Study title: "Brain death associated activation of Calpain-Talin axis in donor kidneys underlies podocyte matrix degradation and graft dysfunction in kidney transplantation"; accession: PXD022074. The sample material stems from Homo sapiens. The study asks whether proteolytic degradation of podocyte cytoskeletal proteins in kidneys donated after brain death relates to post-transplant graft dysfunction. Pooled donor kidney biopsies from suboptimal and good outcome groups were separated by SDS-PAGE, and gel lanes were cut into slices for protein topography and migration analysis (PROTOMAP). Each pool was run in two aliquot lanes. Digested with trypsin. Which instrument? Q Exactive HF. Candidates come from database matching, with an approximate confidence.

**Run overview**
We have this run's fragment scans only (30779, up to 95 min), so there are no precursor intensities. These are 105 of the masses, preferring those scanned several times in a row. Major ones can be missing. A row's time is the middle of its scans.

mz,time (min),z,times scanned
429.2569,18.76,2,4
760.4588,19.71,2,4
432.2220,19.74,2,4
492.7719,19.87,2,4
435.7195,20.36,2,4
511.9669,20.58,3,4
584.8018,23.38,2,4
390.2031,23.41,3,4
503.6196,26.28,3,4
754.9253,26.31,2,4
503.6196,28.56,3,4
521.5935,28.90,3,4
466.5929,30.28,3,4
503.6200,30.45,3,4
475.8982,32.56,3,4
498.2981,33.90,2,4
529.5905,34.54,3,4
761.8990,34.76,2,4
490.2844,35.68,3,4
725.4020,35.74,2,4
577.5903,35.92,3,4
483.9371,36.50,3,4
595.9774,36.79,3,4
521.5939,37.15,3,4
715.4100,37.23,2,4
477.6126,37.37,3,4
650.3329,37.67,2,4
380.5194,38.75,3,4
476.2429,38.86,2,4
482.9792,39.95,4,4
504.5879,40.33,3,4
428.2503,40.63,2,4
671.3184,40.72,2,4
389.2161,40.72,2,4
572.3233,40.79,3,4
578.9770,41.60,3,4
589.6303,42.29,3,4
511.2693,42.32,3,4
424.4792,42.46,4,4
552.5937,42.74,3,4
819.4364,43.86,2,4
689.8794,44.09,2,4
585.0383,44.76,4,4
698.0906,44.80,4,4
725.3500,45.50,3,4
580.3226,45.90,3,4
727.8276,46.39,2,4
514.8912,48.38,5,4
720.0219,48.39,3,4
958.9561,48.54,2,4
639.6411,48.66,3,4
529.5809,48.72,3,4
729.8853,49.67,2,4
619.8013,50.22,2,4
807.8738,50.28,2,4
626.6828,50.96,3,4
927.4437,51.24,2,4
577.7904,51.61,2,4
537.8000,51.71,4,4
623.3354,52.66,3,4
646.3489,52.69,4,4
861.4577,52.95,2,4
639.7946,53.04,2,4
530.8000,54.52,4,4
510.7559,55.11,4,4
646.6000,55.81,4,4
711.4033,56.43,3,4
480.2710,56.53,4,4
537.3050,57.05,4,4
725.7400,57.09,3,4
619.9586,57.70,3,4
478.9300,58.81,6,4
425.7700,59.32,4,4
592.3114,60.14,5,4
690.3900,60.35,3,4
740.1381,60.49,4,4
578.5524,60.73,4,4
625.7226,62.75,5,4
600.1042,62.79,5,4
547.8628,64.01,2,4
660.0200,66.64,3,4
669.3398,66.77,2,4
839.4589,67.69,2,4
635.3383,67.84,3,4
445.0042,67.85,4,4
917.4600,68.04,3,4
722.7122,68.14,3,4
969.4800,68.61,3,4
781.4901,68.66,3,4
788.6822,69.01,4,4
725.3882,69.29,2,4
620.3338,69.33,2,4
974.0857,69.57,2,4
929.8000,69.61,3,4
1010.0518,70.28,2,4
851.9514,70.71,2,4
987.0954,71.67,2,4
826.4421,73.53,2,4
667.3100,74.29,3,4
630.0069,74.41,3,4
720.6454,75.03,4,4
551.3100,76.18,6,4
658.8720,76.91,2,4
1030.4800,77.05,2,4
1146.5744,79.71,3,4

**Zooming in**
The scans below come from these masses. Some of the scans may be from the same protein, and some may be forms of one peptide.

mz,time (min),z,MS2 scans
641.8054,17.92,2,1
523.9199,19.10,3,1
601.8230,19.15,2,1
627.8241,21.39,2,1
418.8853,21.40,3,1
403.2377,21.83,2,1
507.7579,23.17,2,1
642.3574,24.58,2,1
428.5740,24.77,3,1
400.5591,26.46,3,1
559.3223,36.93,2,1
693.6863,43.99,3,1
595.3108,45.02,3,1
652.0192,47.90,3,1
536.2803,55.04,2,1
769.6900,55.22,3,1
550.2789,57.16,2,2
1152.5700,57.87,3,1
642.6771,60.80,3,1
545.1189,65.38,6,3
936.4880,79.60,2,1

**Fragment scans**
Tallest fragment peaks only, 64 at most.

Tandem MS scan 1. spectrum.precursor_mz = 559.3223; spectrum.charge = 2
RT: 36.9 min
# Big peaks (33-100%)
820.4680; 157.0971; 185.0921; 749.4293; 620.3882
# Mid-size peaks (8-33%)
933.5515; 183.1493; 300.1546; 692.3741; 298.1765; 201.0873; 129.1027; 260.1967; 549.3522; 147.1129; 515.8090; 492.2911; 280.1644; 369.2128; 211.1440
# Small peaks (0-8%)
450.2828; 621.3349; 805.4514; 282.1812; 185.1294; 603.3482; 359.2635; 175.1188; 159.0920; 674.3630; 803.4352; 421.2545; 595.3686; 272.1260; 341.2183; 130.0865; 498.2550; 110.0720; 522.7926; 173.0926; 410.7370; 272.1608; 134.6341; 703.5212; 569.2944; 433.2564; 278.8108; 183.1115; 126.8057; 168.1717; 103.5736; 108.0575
Fragment ions: 820.47 is y7+ | 157.10 is a2+ | 185.09 is b2+ | 749.43 is y6+ | 620.39 is y5+ | 933.55 is y8+ | 183.15 is internal PI-CO | 300.15 is internal EAV | 298.18 is b3+ | 201.09 is internal AE | 129.10 is y1-H2O+ | 549.35 is y4+ | 147.11 is y1+ | 515.81 is y9++ | 280.16 is b3-H2O+ | 369.21 is b4+ | 211.14 is internal PI | 450.28 is y3+ | 282.18 is internal PIA | 185.13 is internal IA | 803.44 is y7-NH3+ | 272.13 is internal AEA | 341.22 is a4+ | 130.09 is y1-NH3+ | 498.26 is b5+ | 173.09 is internal AE-CO | 410.74 is y7++ | 569.29 is b6+ | 433.26 is y3-NH3+
First choice: SPIAEAVFRK (99%)
Protein: Low molecular weight phosphotyrosine protein phosphatase (ACP1, P24666)

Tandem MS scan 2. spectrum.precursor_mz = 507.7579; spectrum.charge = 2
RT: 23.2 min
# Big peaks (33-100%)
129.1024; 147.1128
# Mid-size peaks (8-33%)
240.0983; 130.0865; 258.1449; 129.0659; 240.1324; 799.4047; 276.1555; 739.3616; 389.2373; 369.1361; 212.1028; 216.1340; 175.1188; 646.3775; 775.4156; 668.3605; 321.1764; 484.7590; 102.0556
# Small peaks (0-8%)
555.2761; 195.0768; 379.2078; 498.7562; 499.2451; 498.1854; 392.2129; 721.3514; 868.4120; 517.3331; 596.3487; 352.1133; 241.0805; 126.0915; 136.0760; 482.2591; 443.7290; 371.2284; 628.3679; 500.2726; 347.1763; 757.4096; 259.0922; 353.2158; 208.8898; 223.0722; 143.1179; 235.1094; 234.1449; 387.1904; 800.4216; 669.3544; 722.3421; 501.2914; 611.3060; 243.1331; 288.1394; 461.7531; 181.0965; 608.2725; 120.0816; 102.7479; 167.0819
Fragment ions: 129.10 is y1-H2O+ | 147.11 is y1+ | 240.10 is b2+ | 130.09 is y1-NH3+ | 258.14 is y2-H2O+ | 276.16 is y2+ | 739.36 is b6+ | 389.24 is y3+ | 369.14 is b3+ | 212.10 is a2+ | 646.38 is y5+ | 775.42 is y6+ | 102.06 is immonium E | 379.21 is y6-H2O++ | 498.76 is parent-H2O++ | 499.25 is parent-NH3++ | 498.19 is b4+ | 721.35 is b6-H2O+ | 868.41 is b7+ | 517.33 is y4+ | 352.11 is b3-NH3+ | 241.08 is internal EE-H2O | 443.73 is y7-NH3++ | 371.23 is y3-H2O+ | 628.37 is y5-H2O+ | 500.27 is internal EEKI | 757.41 is y6-H2O+ | 259.09 is internal EE | 223.07 is b2-NH3+ | 387.19 is internal EEK | 722.34 is b6-NH3+ | 243.13 is internal IE | 608.27 is b5-H2O+
First choice: (pyro)-QQEEKIEK (99%)
Protein: Tubulin-specific chaperone A (TBCA, O75347)
Another precursor seems to contribute: SKMIYASSK (2+, m/z 507.77): 216.13 is b2+ | 234.14 is y2+ | 321.18 is y3+ | 347.18 is b3+ | 392.21 is y4+ | 555.28 is y5+ | 668.36 is y6+ | 799.40 is y7+

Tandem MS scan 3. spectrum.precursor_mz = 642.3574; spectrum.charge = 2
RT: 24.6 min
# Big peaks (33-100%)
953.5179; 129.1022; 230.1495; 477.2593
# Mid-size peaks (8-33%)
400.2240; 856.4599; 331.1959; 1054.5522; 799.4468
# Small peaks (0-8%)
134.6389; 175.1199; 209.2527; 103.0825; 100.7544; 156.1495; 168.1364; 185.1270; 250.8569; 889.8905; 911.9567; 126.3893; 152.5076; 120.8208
Fragment ions: 953.52 is y10+ | 230.15 is b2+ | 477.26 is y10++ | 400.22 is y8++ | 856.46 is y9+ | 331.20 is b3+ | 1054.55 is y11+ | 799.45 is y8+ | 175.12 is y1+ | 185.13 is internal AL
First choice: TKTPGPGAQSALR (90%)
Protein: Small ribosomal subunit protein uS11 (RPS14, P62263)

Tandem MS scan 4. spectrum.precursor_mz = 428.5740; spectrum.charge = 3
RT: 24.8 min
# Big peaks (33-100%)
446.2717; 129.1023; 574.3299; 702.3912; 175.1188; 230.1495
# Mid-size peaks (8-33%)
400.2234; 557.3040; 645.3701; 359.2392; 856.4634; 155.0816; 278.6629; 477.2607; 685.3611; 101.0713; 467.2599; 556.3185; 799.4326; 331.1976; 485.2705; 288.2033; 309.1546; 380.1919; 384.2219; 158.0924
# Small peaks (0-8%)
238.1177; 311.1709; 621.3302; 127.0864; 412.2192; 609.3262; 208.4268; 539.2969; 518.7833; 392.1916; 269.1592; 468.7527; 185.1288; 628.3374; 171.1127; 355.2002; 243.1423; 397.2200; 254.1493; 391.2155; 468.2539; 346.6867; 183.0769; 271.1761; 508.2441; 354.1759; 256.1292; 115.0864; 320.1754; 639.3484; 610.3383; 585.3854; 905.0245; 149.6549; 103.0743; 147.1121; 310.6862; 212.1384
The same neutral mass as scan 3, in a different charge state and at about the same time. The peaks in common include that scan's b2+, b3+, y1+, y8+, y8++, y9+ and y10++.
Fragment ions: 446.27 is y4+ | 574.33 is y5+ | 702.39 is y7+ | 175.12 is y1+ | 230.15 is b2+ | 400.22 is y8++ | 557.30 is y5-NH3+ | 645.37 is y6+ | 359.24 is y3+ | 856.46 is y9+ | 155.08 is internal PG | 278.66 is y5-H2O++ | 477.26 is y10++ | 685.36 is y7-NH3+ | 101.07 is immonium Q | 467.26 is b5-H2O+ | 556.32 is y5-H2O+ | 799.43 is y8+ | 331.20 is b3+ | 485.27 is b5+ | 288.20 is y2+ | 309.15 is internal PGPG | 380.19 is internal PGPGA | 384.22 is internal KTPG | 158.09 is y1-NH3+ | 238.12 is internal TPG-H2O | 311.17 is b7-H2O++ | 621.33 is b7-H2O+ | 127.09 is internal PG-CO | 518.78 is y11-H2O++ | 468.75 is y10-NH3++ | 185.13 is internal AL | 628.34 is y6-NH3+ | 243.14 is b5++ | 391.22 is y8-H2O++ | 346.69 is b8-H2O++ | 271.18 is y2-NH3+ | 354.18 is internal PGAQ | 256.13 is internal TPG | 320.18 is b7++ | 639.35 is b7+ | 212.14 is b2-H2O+
First choice: TKTPGPGAQSALR (98%)
Protein: Small ribosomal subunit protein uS11 (RPS14, P62263)

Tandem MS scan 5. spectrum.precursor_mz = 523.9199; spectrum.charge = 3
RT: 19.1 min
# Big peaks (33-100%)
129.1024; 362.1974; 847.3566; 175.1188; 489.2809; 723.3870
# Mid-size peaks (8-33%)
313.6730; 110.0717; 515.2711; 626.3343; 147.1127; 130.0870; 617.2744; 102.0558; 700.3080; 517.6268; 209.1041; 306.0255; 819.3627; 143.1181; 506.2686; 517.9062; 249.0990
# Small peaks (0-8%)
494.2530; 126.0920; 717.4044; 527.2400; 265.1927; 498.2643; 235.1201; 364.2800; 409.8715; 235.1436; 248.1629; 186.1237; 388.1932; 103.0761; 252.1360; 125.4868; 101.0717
Fragment ions: 362.20 is y6++ | 847.36 is b7+ | 175.12 is y1+ | 489.28 is y4+ | 723.39 is y6+ | 313.67 is y5++ | 110.07 is immonium H | 626.33 is y5+ | 617.27 is b5+ | 102.06 is immonium E | 700.31 is b6-H2O+ | 819.36 is a7+ | 517.91 is parent-H2O+++ | 235.12 is internal PH | 186.12 is internal GK
First choice: MREAETEPHEGKR (90%)
Protein: Protein BUD31 homolog (BUD31, P41223)

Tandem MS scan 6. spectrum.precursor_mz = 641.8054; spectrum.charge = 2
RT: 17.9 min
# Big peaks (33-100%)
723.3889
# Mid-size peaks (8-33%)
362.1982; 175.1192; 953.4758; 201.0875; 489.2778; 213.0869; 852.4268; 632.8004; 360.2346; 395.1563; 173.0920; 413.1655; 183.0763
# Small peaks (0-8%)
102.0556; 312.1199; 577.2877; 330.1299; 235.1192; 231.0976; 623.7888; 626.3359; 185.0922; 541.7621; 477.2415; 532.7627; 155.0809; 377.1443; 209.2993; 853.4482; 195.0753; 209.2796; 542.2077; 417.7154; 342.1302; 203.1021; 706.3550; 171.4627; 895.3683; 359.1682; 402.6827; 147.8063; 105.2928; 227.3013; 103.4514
Against scan 5, this peptide measures about 287.14 Da lighter. Recurring here: that scan's y1+, y4+, y5+, y6+ and y6++. Moved by the same mass: that scan's b5+ to 330.13 (b3+ here).
Fragment ions: 723.39 is y6+ | 362.20 is y6++ | 175.12 is y1+ | 953.48 is y8+ | 201.09 is b2+ | 489.28 is y4+ | 213.09 is internal ET-H2O | 852.43 is y7+ | 632.80 is parent-H2O++ | 360.23 is y3+ | 173.09 is a2+ | 413.17 is b4-H2O+ | 183.08 is b2-H2O+ | 102.06 is a1+ | 312.12 is b3-H2O+ | 577.29 is y10++ | 330.13 is b3+ | 235.12 is internal PH | 231.10 is internal ET | 626.34 is y5+ | 541.76 is y9++ | 477.24 is y8++ | 532.76 is y9-H2O++ | 542.21 is b5-H2O+ | 417.72 is y7-H2O++ | 203.10 is internal ET-CO | 706.36 is y6-NH3+
First choice: EAETEPHEGKR (99%)
Protein: Protein BUD31 homolog (BUD31, P41223)

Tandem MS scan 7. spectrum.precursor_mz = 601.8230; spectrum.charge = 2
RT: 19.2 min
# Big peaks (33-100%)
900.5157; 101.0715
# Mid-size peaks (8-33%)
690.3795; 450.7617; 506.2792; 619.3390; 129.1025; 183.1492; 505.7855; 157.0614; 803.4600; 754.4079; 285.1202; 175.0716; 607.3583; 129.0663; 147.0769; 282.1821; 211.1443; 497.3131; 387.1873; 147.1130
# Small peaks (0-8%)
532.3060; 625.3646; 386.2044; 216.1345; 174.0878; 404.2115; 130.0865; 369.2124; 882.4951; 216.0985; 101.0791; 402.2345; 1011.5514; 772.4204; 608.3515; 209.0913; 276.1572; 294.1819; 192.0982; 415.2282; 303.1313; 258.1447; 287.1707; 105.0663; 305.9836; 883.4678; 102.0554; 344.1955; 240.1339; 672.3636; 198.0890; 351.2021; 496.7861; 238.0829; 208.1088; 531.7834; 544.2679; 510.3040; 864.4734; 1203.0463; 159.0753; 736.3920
Fragment ions: 900.52 is y8+ | 101.07 is immonium Q | 690.38 is y6+ | 450.76 is y8++ | 506.28 is y9-NH3++ | 619.34 is y5+ | 129.10 is y1-H2O+ | 183.15 is internal PL-CO | 505.79 is y9-H2O++ | 157.06 is b2-H2O+ | 803.46 is y7+ | 285.12 is b3-H2O+ | 175.07 is b2+ | 147.08 is a2+ | 282.18 is internal PLA | 211.14 is internal PL | 387.19 is y3-NH3+ | 147.11 is y1+ | 532.31 is y4+ | 625.36 is internal PLASKQ | 386.20 is y3-H2O+ | 216.13 is internal SK | 404.21 is y3+ | 130.09 is y1-NH3+ | 369.21 is internal PLAS | 882.50 is y8-H2O+ | 216.10 is internal SQ | 402.23 is y7++ | 1011.55 is y9-NH3+ | 276.16 is y2+ | 415.23 is internal ASKQ | 303.13 is b3+ | 258.14 is y2-H2O+ | 287.17 is internal ASK | 102.06 is immonium E | 344.20 is internal SKQ | 672.36 is y6-H2O+ | 198.09 is internal SQ-H2O | 159.08 is internal AS
First choice: SSQPLASKQEK (99%)
Protein: High mobility group protein HMG-I/HMG-Y (HMGA1, P17096)

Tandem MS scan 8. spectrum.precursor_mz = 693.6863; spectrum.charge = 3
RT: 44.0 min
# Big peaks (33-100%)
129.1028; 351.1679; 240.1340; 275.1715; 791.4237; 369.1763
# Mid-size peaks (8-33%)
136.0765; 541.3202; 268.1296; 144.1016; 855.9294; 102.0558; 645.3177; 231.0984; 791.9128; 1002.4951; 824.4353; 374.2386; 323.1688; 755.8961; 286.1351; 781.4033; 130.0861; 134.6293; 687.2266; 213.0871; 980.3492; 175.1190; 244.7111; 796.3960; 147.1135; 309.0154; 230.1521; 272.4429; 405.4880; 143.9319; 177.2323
Fragment ions: 129.10 is y1-H2O+ | 351.17 is b4-H2O+ | 240.13 is a3+ | 275.17 is y3+ | 791.42 is y15++ | 369.18 is b4+ | 136.08 is immonium Y | 268.13 is b3+ | 855.93 is y16++ | 102.06 is immonium E | 231.10 is internal TE | 824.44 is y8+ | 374.24 is y4+ | 755.90 is y14++ | 130.09 is y1-NH3+ | 213.09 is internal TE-H2O | 147.11 is y1+ | 230.15 is internal KT
First choice: (pyro)-QGVTEAAEKTKEGVMYVGAK (90%)
Protein: Gamma-synuclein (SNCG, O76070)

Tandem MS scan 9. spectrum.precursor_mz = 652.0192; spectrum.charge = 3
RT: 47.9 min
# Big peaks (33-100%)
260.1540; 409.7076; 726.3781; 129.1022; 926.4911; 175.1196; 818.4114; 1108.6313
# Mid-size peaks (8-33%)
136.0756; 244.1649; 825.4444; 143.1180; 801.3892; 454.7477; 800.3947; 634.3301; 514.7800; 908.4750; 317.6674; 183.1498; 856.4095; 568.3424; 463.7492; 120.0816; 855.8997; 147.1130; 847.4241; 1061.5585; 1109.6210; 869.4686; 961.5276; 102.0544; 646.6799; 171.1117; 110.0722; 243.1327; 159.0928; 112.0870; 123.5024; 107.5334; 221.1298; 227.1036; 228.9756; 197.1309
Fragment ions: 260.15 is y4++ | 409.71 is y7++ | 726.38 is b6+ | 926.49 is b8+ | 175.12 is y1+ | 818.41 is y7+ | 825.44 is b7+ | 801.39 is y7-NH3+ | 454.75 is b8-H2O++ | 800.39 is y7-H2O+ | 634.33 is y5+ | 514.78 is y9++ | 908.48 is b8-H2O+ | 317.67 is y5++ | 463.75 is b8++ | 102.05 is immonium E | 243.13 is internal IE | 112.09 is immonium R-NH3
First choice: (ac)-IGRIEDVTPIPSDSTRR (30%)
Protein: Small ribosomal subunit protein uS11 (RPS14, P62263), if the peptide is right

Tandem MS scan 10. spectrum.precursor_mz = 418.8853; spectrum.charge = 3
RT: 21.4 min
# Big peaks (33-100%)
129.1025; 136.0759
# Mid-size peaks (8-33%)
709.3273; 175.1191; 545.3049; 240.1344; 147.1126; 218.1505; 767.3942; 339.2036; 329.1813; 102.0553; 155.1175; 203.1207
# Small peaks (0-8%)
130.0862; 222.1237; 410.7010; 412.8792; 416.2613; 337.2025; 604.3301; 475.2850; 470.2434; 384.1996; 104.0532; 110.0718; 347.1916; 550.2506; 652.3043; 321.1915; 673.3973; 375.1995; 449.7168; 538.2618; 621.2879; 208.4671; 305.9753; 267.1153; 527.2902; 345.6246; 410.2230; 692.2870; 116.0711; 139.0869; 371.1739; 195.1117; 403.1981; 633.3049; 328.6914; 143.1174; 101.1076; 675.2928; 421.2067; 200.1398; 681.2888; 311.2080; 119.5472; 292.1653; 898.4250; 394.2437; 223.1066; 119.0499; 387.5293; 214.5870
Fragment ions: 129.10 is y1-H2O+ | 136.08 is immonium Y | 240.13 is b2-H2O+ | 147.11 is y1+ | 218.15 is y2+ | 767.39 is y6+ | 339.20 is b3-H2O+ | 329.18 is y3-H2O+ | 102.06 is a1+ | 130.09 is y1-NH3+ | 412.88 is parent-H2O+++ | 604.33 is y5+ | 475.29 is y4+ | 470.24 is b4-H2O+ | 384.20 is y6++ | 104.05 is immonium M | 347.19 is y3+ | 550.25 is internal YEKE | 375.20 is y6-H2O++ | 449.72 is y7++ | 403.20 is internal YEK-H2O | 633.30 is b5-H2O+ | 101.11 is immonium K | 421.21 is internal YEK | 200.14 is y2-H2O+ | 898.43 is y7+
First choice: EKVMYEKEAK (99%)
Protein: Tubulin-specific chaperone A (TBCA, O75347)

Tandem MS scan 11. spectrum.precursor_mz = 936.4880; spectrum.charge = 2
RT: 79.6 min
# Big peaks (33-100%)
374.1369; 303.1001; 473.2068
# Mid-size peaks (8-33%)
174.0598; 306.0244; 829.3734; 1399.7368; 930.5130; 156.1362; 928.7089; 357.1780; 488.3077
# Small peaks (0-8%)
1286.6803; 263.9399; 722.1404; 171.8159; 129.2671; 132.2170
Fragment ions: 374.14 is b3+ | 303.10 is b2+ | 473.21 is b4+ | 174.06 is b1+ | 488.31 is y4+
First choice: (ac)-MEAVPRMPMIWLDLK (90%)
Protein: Tyrosine-protein phosphatase non-receptor type 23 (PTPN23, Q9H3S7)

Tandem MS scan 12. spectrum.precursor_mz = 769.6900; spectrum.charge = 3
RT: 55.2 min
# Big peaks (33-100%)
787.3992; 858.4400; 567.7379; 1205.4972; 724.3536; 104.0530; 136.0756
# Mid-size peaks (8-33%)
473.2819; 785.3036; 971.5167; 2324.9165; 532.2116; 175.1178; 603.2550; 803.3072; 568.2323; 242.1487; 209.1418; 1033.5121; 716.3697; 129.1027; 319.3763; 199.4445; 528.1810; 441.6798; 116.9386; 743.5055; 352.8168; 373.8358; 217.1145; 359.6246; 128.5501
Fragment ions: 787.40 is y7+ | 858.44 is y8+ | 567.74 is b10++ | 1205.50 is b11+ | 104.05 is immonium M | 136.08 is immonium Y | 473.28 is y4+ | 785.30 is b7-H2O+ | 971.52 is y9+ | 532.21 is b9++ | 175.12 is y1+ | 603.26 is b11++ | 803.31 is b7+ | 716.37 is y6+ | 441.68 is b8-H2O++
First choice: (ac)-ADRDESSPYAAMLAAQDVAQR (70%)
Protein: Small ribosomal subunit protein uS11 (RPS14, P62263), if the peptide is right

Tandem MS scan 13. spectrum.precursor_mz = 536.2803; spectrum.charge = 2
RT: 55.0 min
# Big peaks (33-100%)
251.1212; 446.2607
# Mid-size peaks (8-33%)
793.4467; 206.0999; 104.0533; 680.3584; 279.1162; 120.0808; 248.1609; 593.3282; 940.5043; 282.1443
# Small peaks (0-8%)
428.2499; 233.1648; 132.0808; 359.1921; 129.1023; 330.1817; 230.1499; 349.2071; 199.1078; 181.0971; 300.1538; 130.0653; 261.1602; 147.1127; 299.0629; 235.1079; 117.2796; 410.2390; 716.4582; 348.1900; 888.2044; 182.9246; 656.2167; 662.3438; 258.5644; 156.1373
Fragment ions: 251.12 is a2+ | 446.26 is y4+ | 793.45 is y7+ | 104.05 is immonium M | 680.36 is y6+ | 279.12 is b2+ | 120.08 is immonium F | 248.16 is y2+ | 593.33 is y5+ | 940.50 is y8+ | 282.14 is internal PTT-H2O | 428.25 is y4-H2O+ | 233.16 is internal FL-CO | 129.10 is y1-H2O+ | 330.18 is internal FLS-H2O | 230.15 is y2-H2O+ | 349.21 is y3+ | 199.11 is internal PT | 181.10 is internal PT-H2O | 300.15 is internal PTT | 261.16 is internal FL | 147.11 is y1+ | 235.11 is internal SF | 348.19 is internal FLS | 662.34 is y6-H2O+
First choice: MFLSFPTTK (99%)
Protein: Hemoglobin subunit alpha (HBA1, P69905) (or a close relative)

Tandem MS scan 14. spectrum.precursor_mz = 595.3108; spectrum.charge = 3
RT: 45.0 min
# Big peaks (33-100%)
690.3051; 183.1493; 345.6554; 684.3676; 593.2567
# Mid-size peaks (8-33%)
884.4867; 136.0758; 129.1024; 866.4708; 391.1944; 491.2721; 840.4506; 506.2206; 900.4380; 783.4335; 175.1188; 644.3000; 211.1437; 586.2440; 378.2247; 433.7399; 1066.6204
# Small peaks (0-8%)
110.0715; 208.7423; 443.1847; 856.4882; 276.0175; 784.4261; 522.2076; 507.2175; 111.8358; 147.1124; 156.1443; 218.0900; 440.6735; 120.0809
Fragment ions: 690.31 is y6+ | 183.15 is internal PI-CO | 345.66 is y6++ | 684.37 is b6+ | 593.26 is y5+ | 884.49 is b8+ | 866.47 is b8-H2O+ | 391.19 is y3+ | 491.27 is b9++ | 506.22 is y4+ | 900.44 is y8+ | 783.43 is b7+ | 175.12 is y1+ | 211.14 is internal PI | 433.74 is b8-H2O++ | 856.49 is a8+
First choice: IGRIEDVTPIPSDS(fo)TR (60%) or IGRIEDVTPIPSDST(fo)R (30%)
The peaks do not settle the modification site.
Protein: Small ribosomal subunit protein uS11 (RPS14, P62263)

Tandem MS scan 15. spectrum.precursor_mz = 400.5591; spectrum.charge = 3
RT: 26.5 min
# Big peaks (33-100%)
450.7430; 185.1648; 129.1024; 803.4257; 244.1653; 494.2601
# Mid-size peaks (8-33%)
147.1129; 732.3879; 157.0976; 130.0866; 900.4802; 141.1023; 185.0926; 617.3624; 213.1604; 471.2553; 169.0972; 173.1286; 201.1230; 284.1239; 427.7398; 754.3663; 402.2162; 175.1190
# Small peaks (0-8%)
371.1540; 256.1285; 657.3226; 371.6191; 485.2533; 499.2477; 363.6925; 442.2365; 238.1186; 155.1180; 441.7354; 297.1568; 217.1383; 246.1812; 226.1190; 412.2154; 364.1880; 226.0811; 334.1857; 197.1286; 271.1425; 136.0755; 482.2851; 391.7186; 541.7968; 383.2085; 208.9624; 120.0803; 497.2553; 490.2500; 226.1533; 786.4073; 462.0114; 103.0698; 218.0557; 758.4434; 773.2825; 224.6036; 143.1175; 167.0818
Fragment ions: 450.74 is y8++ | 185.16 is a2+ | 129.10 is y1-H2O+ | 803.43 is y7+ | 494.26 is y9++ | 147.11 is y1+ | 732.39 is y6+ | 157.10 is internal SP-CO | 130.09 is y1-NH3+ | 900.48 is y8+ | 141.10 is internal PA-CO | 185.09 is internal SP | 617.36 is y5+ | 213.16 is b2+ | 471.26 is y4-H2O+ | 169.10 is internal PA | 173.13 is internal LS-CO | 201.12 is internal LS | 284.12 is internal PAD | 402.22 is y7++ | 371.15 is internal SPAD | 256.13 is internal SPA | 485.25 is y9-H2O++ | 238.12 is internal SPA-H2O | 441.74 is y8-H2O++ | 246.18 is y2+ | 412.22 is b8-NH3++ | 541.80 is y10-H2O++ | 167.08 is internal SP-H2O
First choice: VLSPADKT(fo)NVK (85%)
Protein: Hemoglobin subunit alpha (HBA1, P69905) (or a close relative)

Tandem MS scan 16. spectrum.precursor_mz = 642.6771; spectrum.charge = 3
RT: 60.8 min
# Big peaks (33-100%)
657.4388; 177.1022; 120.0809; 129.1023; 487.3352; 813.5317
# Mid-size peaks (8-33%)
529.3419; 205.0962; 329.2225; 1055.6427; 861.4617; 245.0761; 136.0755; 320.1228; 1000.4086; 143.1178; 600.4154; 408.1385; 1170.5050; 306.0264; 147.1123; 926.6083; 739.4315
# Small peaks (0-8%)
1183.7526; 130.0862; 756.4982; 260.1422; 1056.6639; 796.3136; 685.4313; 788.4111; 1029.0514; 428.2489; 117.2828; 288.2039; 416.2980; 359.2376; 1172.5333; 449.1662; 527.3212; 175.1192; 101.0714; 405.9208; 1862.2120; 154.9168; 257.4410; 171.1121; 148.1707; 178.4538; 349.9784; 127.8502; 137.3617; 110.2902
Fragment ions: 657.44 is y6+ | 177.10 is a2+ | 120.08 is immonium F | 129.10 is y1-H2O+ | 487.34 is y4+ | 813.53 is y8+ | 205.10 is b2+ | 329.22 is y6++ | 1055.64 is y10+ | 861.46 is y15++ | 245.08 is internal DE | 136.08 is immonium Y | 320.12 is b3+ | 1000.41 is b8+ | 143.12 is internal LG-CO | 600.42 is y5+ | 408.14 is internal DEY | 1170.51 is b10+ | 147.11 is y1+ | 926.61 is y9+ | 739.43 is y13++ | 1183.75 is y11+ | 130.09 is y1-NH3+ | 756.50 is y7+ | 260.14 is internal MK | 428.25 is internal KELG | 416.30 is y3+ | 449.17 is b4+ | 171.11 is internal LG
First choice: GFDEYMKELGVGIALRK (99%)
Protein: Fatty acid-binding protein 5 (FABP5, Q01469)

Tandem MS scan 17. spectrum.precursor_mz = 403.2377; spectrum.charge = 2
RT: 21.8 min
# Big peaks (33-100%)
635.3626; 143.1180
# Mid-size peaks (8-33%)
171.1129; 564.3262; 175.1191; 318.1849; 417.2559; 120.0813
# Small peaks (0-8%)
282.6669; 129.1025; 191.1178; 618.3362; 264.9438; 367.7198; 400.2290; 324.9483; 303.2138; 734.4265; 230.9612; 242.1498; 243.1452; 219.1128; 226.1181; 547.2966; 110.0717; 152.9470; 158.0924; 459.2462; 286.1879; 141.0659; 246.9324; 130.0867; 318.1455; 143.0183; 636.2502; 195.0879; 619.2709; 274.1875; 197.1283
Fragment ions: 635.36 is y5+ | 143.12 is a2+ | 171.11 is b2+ | 564.33 is y4+ | 175.12 is y1+ | 318.18 is y5++ | 417.26 is y3+ | 120.08 is immonium F | 282.67 is y4++ | 191.12 is internal AF-CO | 618.34 is y5-NH3+ | 367.72 is y6++ | 400.23 is y3-NH3+ | 303.21 is y2+ | 734.43 is y6+ | 242.15 is b3+ | 243.15 is internal NK | 219.11 is internal AF | 547.30 is y4-NH3+ | 158.09 is y1-NH3+ | 286.19 is y2-NH3+
First choice: AVAFNKR (99%)
Protein: 5-hydroxymethyl-dUMP N-hydrolase (DNPH1, O43598)

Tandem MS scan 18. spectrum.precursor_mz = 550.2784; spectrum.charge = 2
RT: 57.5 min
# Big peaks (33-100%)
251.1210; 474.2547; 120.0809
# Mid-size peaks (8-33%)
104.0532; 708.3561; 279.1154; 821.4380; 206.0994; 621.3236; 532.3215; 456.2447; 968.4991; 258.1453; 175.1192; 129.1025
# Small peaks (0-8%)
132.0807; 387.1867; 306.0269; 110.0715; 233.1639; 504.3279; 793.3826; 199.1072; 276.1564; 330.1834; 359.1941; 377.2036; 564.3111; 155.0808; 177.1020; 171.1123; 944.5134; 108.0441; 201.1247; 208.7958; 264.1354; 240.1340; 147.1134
Relative to scan 13, this peptide measures about 28.00 Da heavier. The peaks in common include scan 13's b2+ and y1+. Moved by the same mass: that scan's y2+ to 276.16, y3+ to 377.20, y4+ to 474.25, y5+ to 621.32, y6+ to 708.36.
Fragment ions: 251.12 is a2+ | 474.25 is y4+ | 120.08 is immonium F | 104.05 is immonium M | 708.36 is y6+ | 279.12 is b2+ | 821.44 is y7+ | 621.32 is y5+ | 456.24 is y4-H2O+ | 968.50 is y8+ | 258.15 is y2-H2O+ | 129.10 is y1-H2O+ | 199.11 is internal PT | 276.16 is y2+ | 359.19 is y3-H2O+ | 377.20 is y3+ | 171.11 is internal PT-CO | 201.12 is internal LS | 147.11 is y1+
First choice: MFLSFPTT(fo)K (90%)
Protein: Hemoglobin subunit alpha (HBA1, P69905) (or a close relative)

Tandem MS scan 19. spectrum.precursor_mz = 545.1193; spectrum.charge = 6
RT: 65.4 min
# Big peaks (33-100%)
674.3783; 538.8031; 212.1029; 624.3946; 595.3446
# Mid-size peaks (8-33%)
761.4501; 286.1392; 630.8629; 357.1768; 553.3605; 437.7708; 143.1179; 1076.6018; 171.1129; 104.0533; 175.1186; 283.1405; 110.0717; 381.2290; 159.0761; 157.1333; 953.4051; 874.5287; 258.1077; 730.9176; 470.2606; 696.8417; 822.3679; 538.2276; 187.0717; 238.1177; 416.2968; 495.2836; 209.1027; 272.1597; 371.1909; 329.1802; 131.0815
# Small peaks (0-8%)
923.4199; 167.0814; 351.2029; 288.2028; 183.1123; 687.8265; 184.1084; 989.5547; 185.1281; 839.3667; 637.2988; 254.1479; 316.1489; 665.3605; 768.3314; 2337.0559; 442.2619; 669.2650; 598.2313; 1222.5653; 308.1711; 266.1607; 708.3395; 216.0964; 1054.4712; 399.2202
Fragment ions: 674.38 is y12++ | 538.80 is y9++ | 212.10 is internal PN | 624.39 is y5+ | 595.34 is y10++ | 761.45 is y6+ | 286.14 is b3+ | 630.86 is y11++ | 357.18 is b4+ | 553.36 is y4+ | 437.77 is y7++ | 143.12 is a2+ | 1076.60 is y9+ | 171.11 is b2+ | 104.05 is immonium M | 175.12 is y1+ | 283.14 is internal PNA | 110.07 is immonium H | 381.23 is y6++ | 159.08 is internal SA | 157.13 is internal AL-CO | 874.53 is y7+ | 258.11 is internal ADA | 730.92 is y13++ | 470.26 is b5+ | 696.84 is b14++ | 187.07 is internal AD | 416.30 is y3+ | 495.28 is y8++ | 209.10 is internal AH | 272.16 is internal ALS | 371.19 is internal ADAL | 329.18 is a4+ | 131.08 is internal SA-CO | 288.20 is y2+ | 687.83 is b14-H2O++ | 184.11 is internal PN-CO | 989.55 is y8+ | 185.13 is internal AL | 254.15 is internal ALS-H2O | 316.15 is internal LSD | 308.17 is internal VAH | 266.16 is internal HK | 216.10 is internal TN
First choice: VADALTNAVAHVDDMPNALSALSDLHAHKLR (99%)
Protein: Hemoglobin subunit alpha (HBA1, P69905) (or a close relative)

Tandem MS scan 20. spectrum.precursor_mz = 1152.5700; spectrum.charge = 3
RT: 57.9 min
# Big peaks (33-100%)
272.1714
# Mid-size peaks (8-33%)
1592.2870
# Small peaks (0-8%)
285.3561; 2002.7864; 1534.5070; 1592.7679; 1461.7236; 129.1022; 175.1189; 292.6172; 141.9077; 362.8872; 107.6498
Fragment ions: 272.17 is y2+ | 1592.29 is b29++ | 175.12 is y1+
First choice: KLVTDQNISENWVIDSGAVSDWNVGRSPDPR as its M+1 isotope (25%) or KLVTDQNISENWVIDSGAVSDWN(deam)VGRSPDPR (10%) or KLVTDQN(deam)ISENWVIDSGAVSDWNVGRSPDPR (10%) or KLVTDQNISEN(deam)WVIDSGAVSDWNVGRSPDPR (10%)
A deamidated peptide is hard to tell from a heavier isotope of the unmodified one.
Protein: a variant or close relative of Low molecular weight phosphotyrosine protein phosphatase (ACP1, P24666), if the peptide is right

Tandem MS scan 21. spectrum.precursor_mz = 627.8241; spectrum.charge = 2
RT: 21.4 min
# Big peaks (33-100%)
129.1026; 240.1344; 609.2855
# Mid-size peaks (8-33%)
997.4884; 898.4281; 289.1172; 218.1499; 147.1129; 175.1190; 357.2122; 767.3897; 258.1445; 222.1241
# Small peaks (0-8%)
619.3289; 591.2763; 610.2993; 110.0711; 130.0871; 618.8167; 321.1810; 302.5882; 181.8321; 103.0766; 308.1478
The same neutral mass as scan 10, at another charge and at about the same time. The peaks in common include scan 10's y1+, y2+, y6+ and y7+.
Fragment ions: 129.10 is y1-H2O+ | 240.13 is b2-H2O+ | 997.49 is y8+ | 898.43 is y7+ | 218.15 is y2+ | 147.11 is y1+ | 357.21 is b3+ | 767.39 is y6+ | 258.14 is b2+ | 130.09 is y1-NH3+ | 618.82 is parent-H2O++
First choice: EKVMYEKEAK (99%)
Protein: Tubulin-specific chaperone A (TBCA, O75347)

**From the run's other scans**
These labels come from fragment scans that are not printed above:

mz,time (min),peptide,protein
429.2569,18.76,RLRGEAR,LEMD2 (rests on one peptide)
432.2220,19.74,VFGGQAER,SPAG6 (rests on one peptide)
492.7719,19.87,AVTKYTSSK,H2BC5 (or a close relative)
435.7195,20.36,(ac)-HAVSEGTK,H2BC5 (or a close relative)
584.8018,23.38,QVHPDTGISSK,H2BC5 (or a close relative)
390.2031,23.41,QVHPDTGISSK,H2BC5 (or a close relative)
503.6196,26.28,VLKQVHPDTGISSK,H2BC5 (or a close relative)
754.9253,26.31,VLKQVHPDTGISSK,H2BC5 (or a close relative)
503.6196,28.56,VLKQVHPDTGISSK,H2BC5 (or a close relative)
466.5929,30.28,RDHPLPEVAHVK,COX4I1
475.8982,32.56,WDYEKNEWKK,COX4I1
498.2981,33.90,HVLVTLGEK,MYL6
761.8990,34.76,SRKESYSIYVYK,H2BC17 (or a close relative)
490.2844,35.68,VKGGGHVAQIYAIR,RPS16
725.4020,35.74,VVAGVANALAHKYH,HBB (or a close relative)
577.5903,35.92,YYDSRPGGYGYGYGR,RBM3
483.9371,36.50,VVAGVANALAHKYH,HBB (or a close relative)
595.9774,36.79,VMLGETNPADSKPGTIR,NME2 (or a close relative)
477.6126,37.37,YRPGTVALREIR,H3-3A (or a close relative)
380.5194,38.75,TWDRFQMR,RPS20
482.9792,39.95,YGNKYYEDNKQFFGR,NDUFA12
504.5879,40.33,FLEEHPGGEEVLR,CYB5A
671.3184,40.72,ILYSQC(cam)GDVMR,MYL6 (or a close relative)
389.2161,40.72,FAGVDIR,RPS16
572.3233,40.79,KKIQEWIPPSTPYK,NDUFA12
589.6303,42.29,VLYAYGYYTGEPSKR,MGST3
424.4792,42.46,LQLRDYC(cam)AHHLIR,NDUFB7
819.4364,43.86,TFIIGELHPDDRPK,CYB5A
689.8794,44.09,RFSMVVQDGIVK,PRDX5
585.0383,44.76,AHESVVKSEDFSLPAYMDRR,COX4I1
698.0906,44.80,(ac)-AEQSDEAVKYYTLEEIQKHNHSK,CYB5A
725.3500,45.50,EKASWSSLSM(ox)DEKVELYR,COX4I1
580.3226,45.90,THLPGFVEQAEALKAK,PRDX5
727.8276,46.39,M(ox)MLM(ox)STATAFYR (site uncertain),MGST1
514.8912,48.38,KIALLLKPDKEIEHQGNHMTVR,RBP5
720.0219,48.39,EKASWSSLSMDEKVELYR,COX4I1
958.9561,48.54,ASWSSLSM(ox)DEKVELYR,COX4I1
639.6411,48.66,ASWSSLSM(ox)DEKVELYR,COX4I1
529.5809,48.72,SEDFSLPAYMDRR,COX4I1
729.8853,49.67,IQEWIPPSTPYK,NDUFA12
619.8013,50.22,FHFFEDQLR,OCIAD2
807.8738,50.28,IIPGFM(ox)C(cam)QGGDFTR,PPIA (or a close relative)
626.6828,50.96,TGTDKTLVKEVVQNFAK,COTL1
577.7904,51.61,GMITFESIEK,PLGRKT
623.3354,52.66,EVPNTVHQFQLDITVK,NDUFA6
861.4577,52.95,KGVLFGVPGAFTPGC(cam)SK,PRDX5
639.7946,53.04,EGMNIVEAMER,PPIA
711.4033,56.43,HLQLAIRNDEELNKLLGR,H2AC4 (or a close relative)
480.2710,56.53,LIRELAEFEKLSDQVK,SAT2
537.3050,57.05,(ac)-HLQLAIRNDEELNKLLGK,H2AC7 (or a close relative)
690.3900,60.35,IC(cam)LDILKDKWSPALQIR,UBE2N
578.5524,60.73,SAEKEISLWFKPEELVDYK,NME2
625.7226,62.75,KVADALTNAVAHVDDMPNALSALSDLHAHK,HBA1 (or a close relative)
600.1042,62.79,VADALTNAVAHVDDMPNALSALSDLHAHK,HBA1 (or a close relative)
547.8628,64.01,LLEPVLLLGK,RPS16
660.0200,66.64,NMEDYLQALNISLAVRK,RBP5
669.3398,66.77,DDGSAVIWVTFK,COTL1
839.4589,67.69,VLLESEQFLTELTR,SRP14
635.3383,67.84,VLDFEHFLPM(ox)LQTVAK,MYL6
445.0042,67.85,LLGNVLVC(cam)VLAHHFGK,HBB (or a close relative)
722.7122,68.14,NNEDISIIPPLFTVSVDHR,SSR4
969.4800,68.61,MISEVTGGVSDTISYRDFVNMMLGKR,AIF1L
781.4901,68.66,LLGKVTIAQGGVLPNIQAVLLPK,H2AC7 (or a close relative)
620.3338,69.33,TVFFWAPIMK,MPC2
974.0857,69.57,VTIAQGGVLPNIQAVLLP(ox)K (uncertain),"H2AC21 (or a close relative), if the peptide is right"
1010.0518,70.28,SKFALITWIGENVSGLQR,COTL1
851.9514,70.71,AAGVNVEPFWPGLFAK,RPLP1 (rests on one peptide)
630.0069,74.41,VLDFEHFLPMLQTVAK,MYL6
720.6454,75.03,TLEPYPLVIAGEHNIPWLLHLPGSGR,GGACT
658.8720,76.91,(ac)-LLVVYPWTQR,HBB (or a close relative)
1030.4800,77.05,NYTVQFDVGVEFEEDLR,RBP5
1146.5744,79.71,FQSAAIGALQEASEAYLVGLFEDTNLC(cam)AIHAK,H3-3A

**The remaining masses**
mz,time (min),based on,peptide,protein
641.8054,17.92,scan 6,EAETEPHEGKR,BUD31
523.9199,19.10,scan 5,MREAETEPHEGKR,BUD31
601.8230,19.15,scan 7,SSQPLASKQEK,HMGA1
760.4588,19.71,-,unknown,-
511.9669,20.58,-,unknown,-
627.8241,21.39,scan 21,EKVMYEKEAK,TBCA
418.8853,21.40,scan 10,EKVMYEKEAK,TBCA
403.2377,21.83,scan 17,AVAFNKR,DNPH1
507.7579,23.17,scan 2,(pyro)-QQEEKIEK,TBCA
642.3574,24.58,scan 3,TKTPGPGAQSALR,RPS14
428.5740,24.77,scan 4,TKTPGPGAQSALR,RPS14
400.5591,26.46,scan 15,VLSPADKT(fo)NVK,HBA1 (or a close relative)
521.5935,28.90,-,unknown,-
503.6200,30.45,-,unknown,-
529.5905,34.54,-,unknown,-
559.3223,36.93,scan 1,SPIAEAVFRK,ACP1
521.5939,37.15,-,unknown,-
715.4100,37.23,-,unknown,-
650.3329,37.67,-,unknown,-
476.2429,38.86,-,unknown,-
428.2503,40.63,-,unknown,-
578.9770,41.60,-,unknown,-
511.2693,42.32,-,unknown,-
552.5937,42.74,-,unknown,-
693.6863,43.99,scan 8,(pyro)-QGVTEAAEKTKEGVMYVGAK,SNCG
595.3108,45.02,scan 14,IGRIEDVTPIPSDS(fo)TR (site uncertain),RPS14
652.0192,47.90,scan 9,(ac)-IGRIEDVTPIPSDSTRR (only a guess),"RPS14, if the peptide is right"
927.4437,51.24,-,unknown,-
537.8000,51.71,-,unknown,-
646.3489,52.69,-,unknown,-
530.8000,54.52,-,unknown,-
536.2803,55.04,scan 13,MFLSFPTTK,HBA1 (or a close relative)
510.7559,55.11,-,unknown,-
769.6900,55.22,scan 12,(ac)-ADRDESSPYAAMLAAQDVAQR (uncertain),"RPS14, if the peptide is right"
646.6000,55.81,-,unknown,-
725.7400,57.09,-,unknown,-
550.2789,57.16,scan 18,MFLSFPTT(fo)K,HBA1 (or a close relative)
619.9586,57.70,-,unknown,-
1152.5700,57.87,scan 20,KLVTDQNISENWVIDSGAVSDWNVGRSPDPR as its M+1 isotope (only a guess),"a variant or close relative of ACP1, if the peptide is right"
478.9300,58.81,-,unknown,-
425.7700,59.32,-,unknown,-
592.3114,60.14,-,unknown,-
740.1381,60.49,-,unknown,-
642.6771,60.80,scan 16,GFDEYMKELGVGIALRK,FABP5
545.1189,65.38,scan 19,VADALTNAVAHVDDMPNALSALSDLHAHKLR,HBA1 (or a close relative)
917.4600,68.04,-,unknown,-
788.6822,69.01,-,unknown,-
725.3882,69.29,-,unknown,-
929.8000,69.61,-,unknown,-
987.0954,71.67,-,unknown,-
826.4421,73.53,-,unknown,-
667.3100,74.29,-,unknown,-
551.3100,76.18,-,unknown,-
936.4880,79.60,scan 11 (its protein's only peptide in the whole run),(ac)-MEAVPRMPMIWLDLK,PTPN23 (rests on one peptide)

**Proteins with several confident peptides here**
- Scans 2, 10 and 21: 2 peptides of Tubulin-specific chaperone A (TBCA, O75347). These scans cover residues 22-39 of its 108 residues.
- Scans 3, 4 and 14: 2 peptides of Small ribosomal subunit protein uS11 (RPS14, P62263). These scans cover residues 105-117 and 126-141 of its 151 residues. Scans 9 and 12 may belong here too.
- Scans 5 and 6: 2 peptides of Protein BUD31 homolog (BUD31, P41223). These scans cover residues 29-41 of its 144 residues.
- Scans 13, 15, 18 and 19: 3 peptides of Hemoglobin subunit alpha (HBA1, P69905). These scans cover residues 2-12, 33-41 and 63-93 of its 142 residues.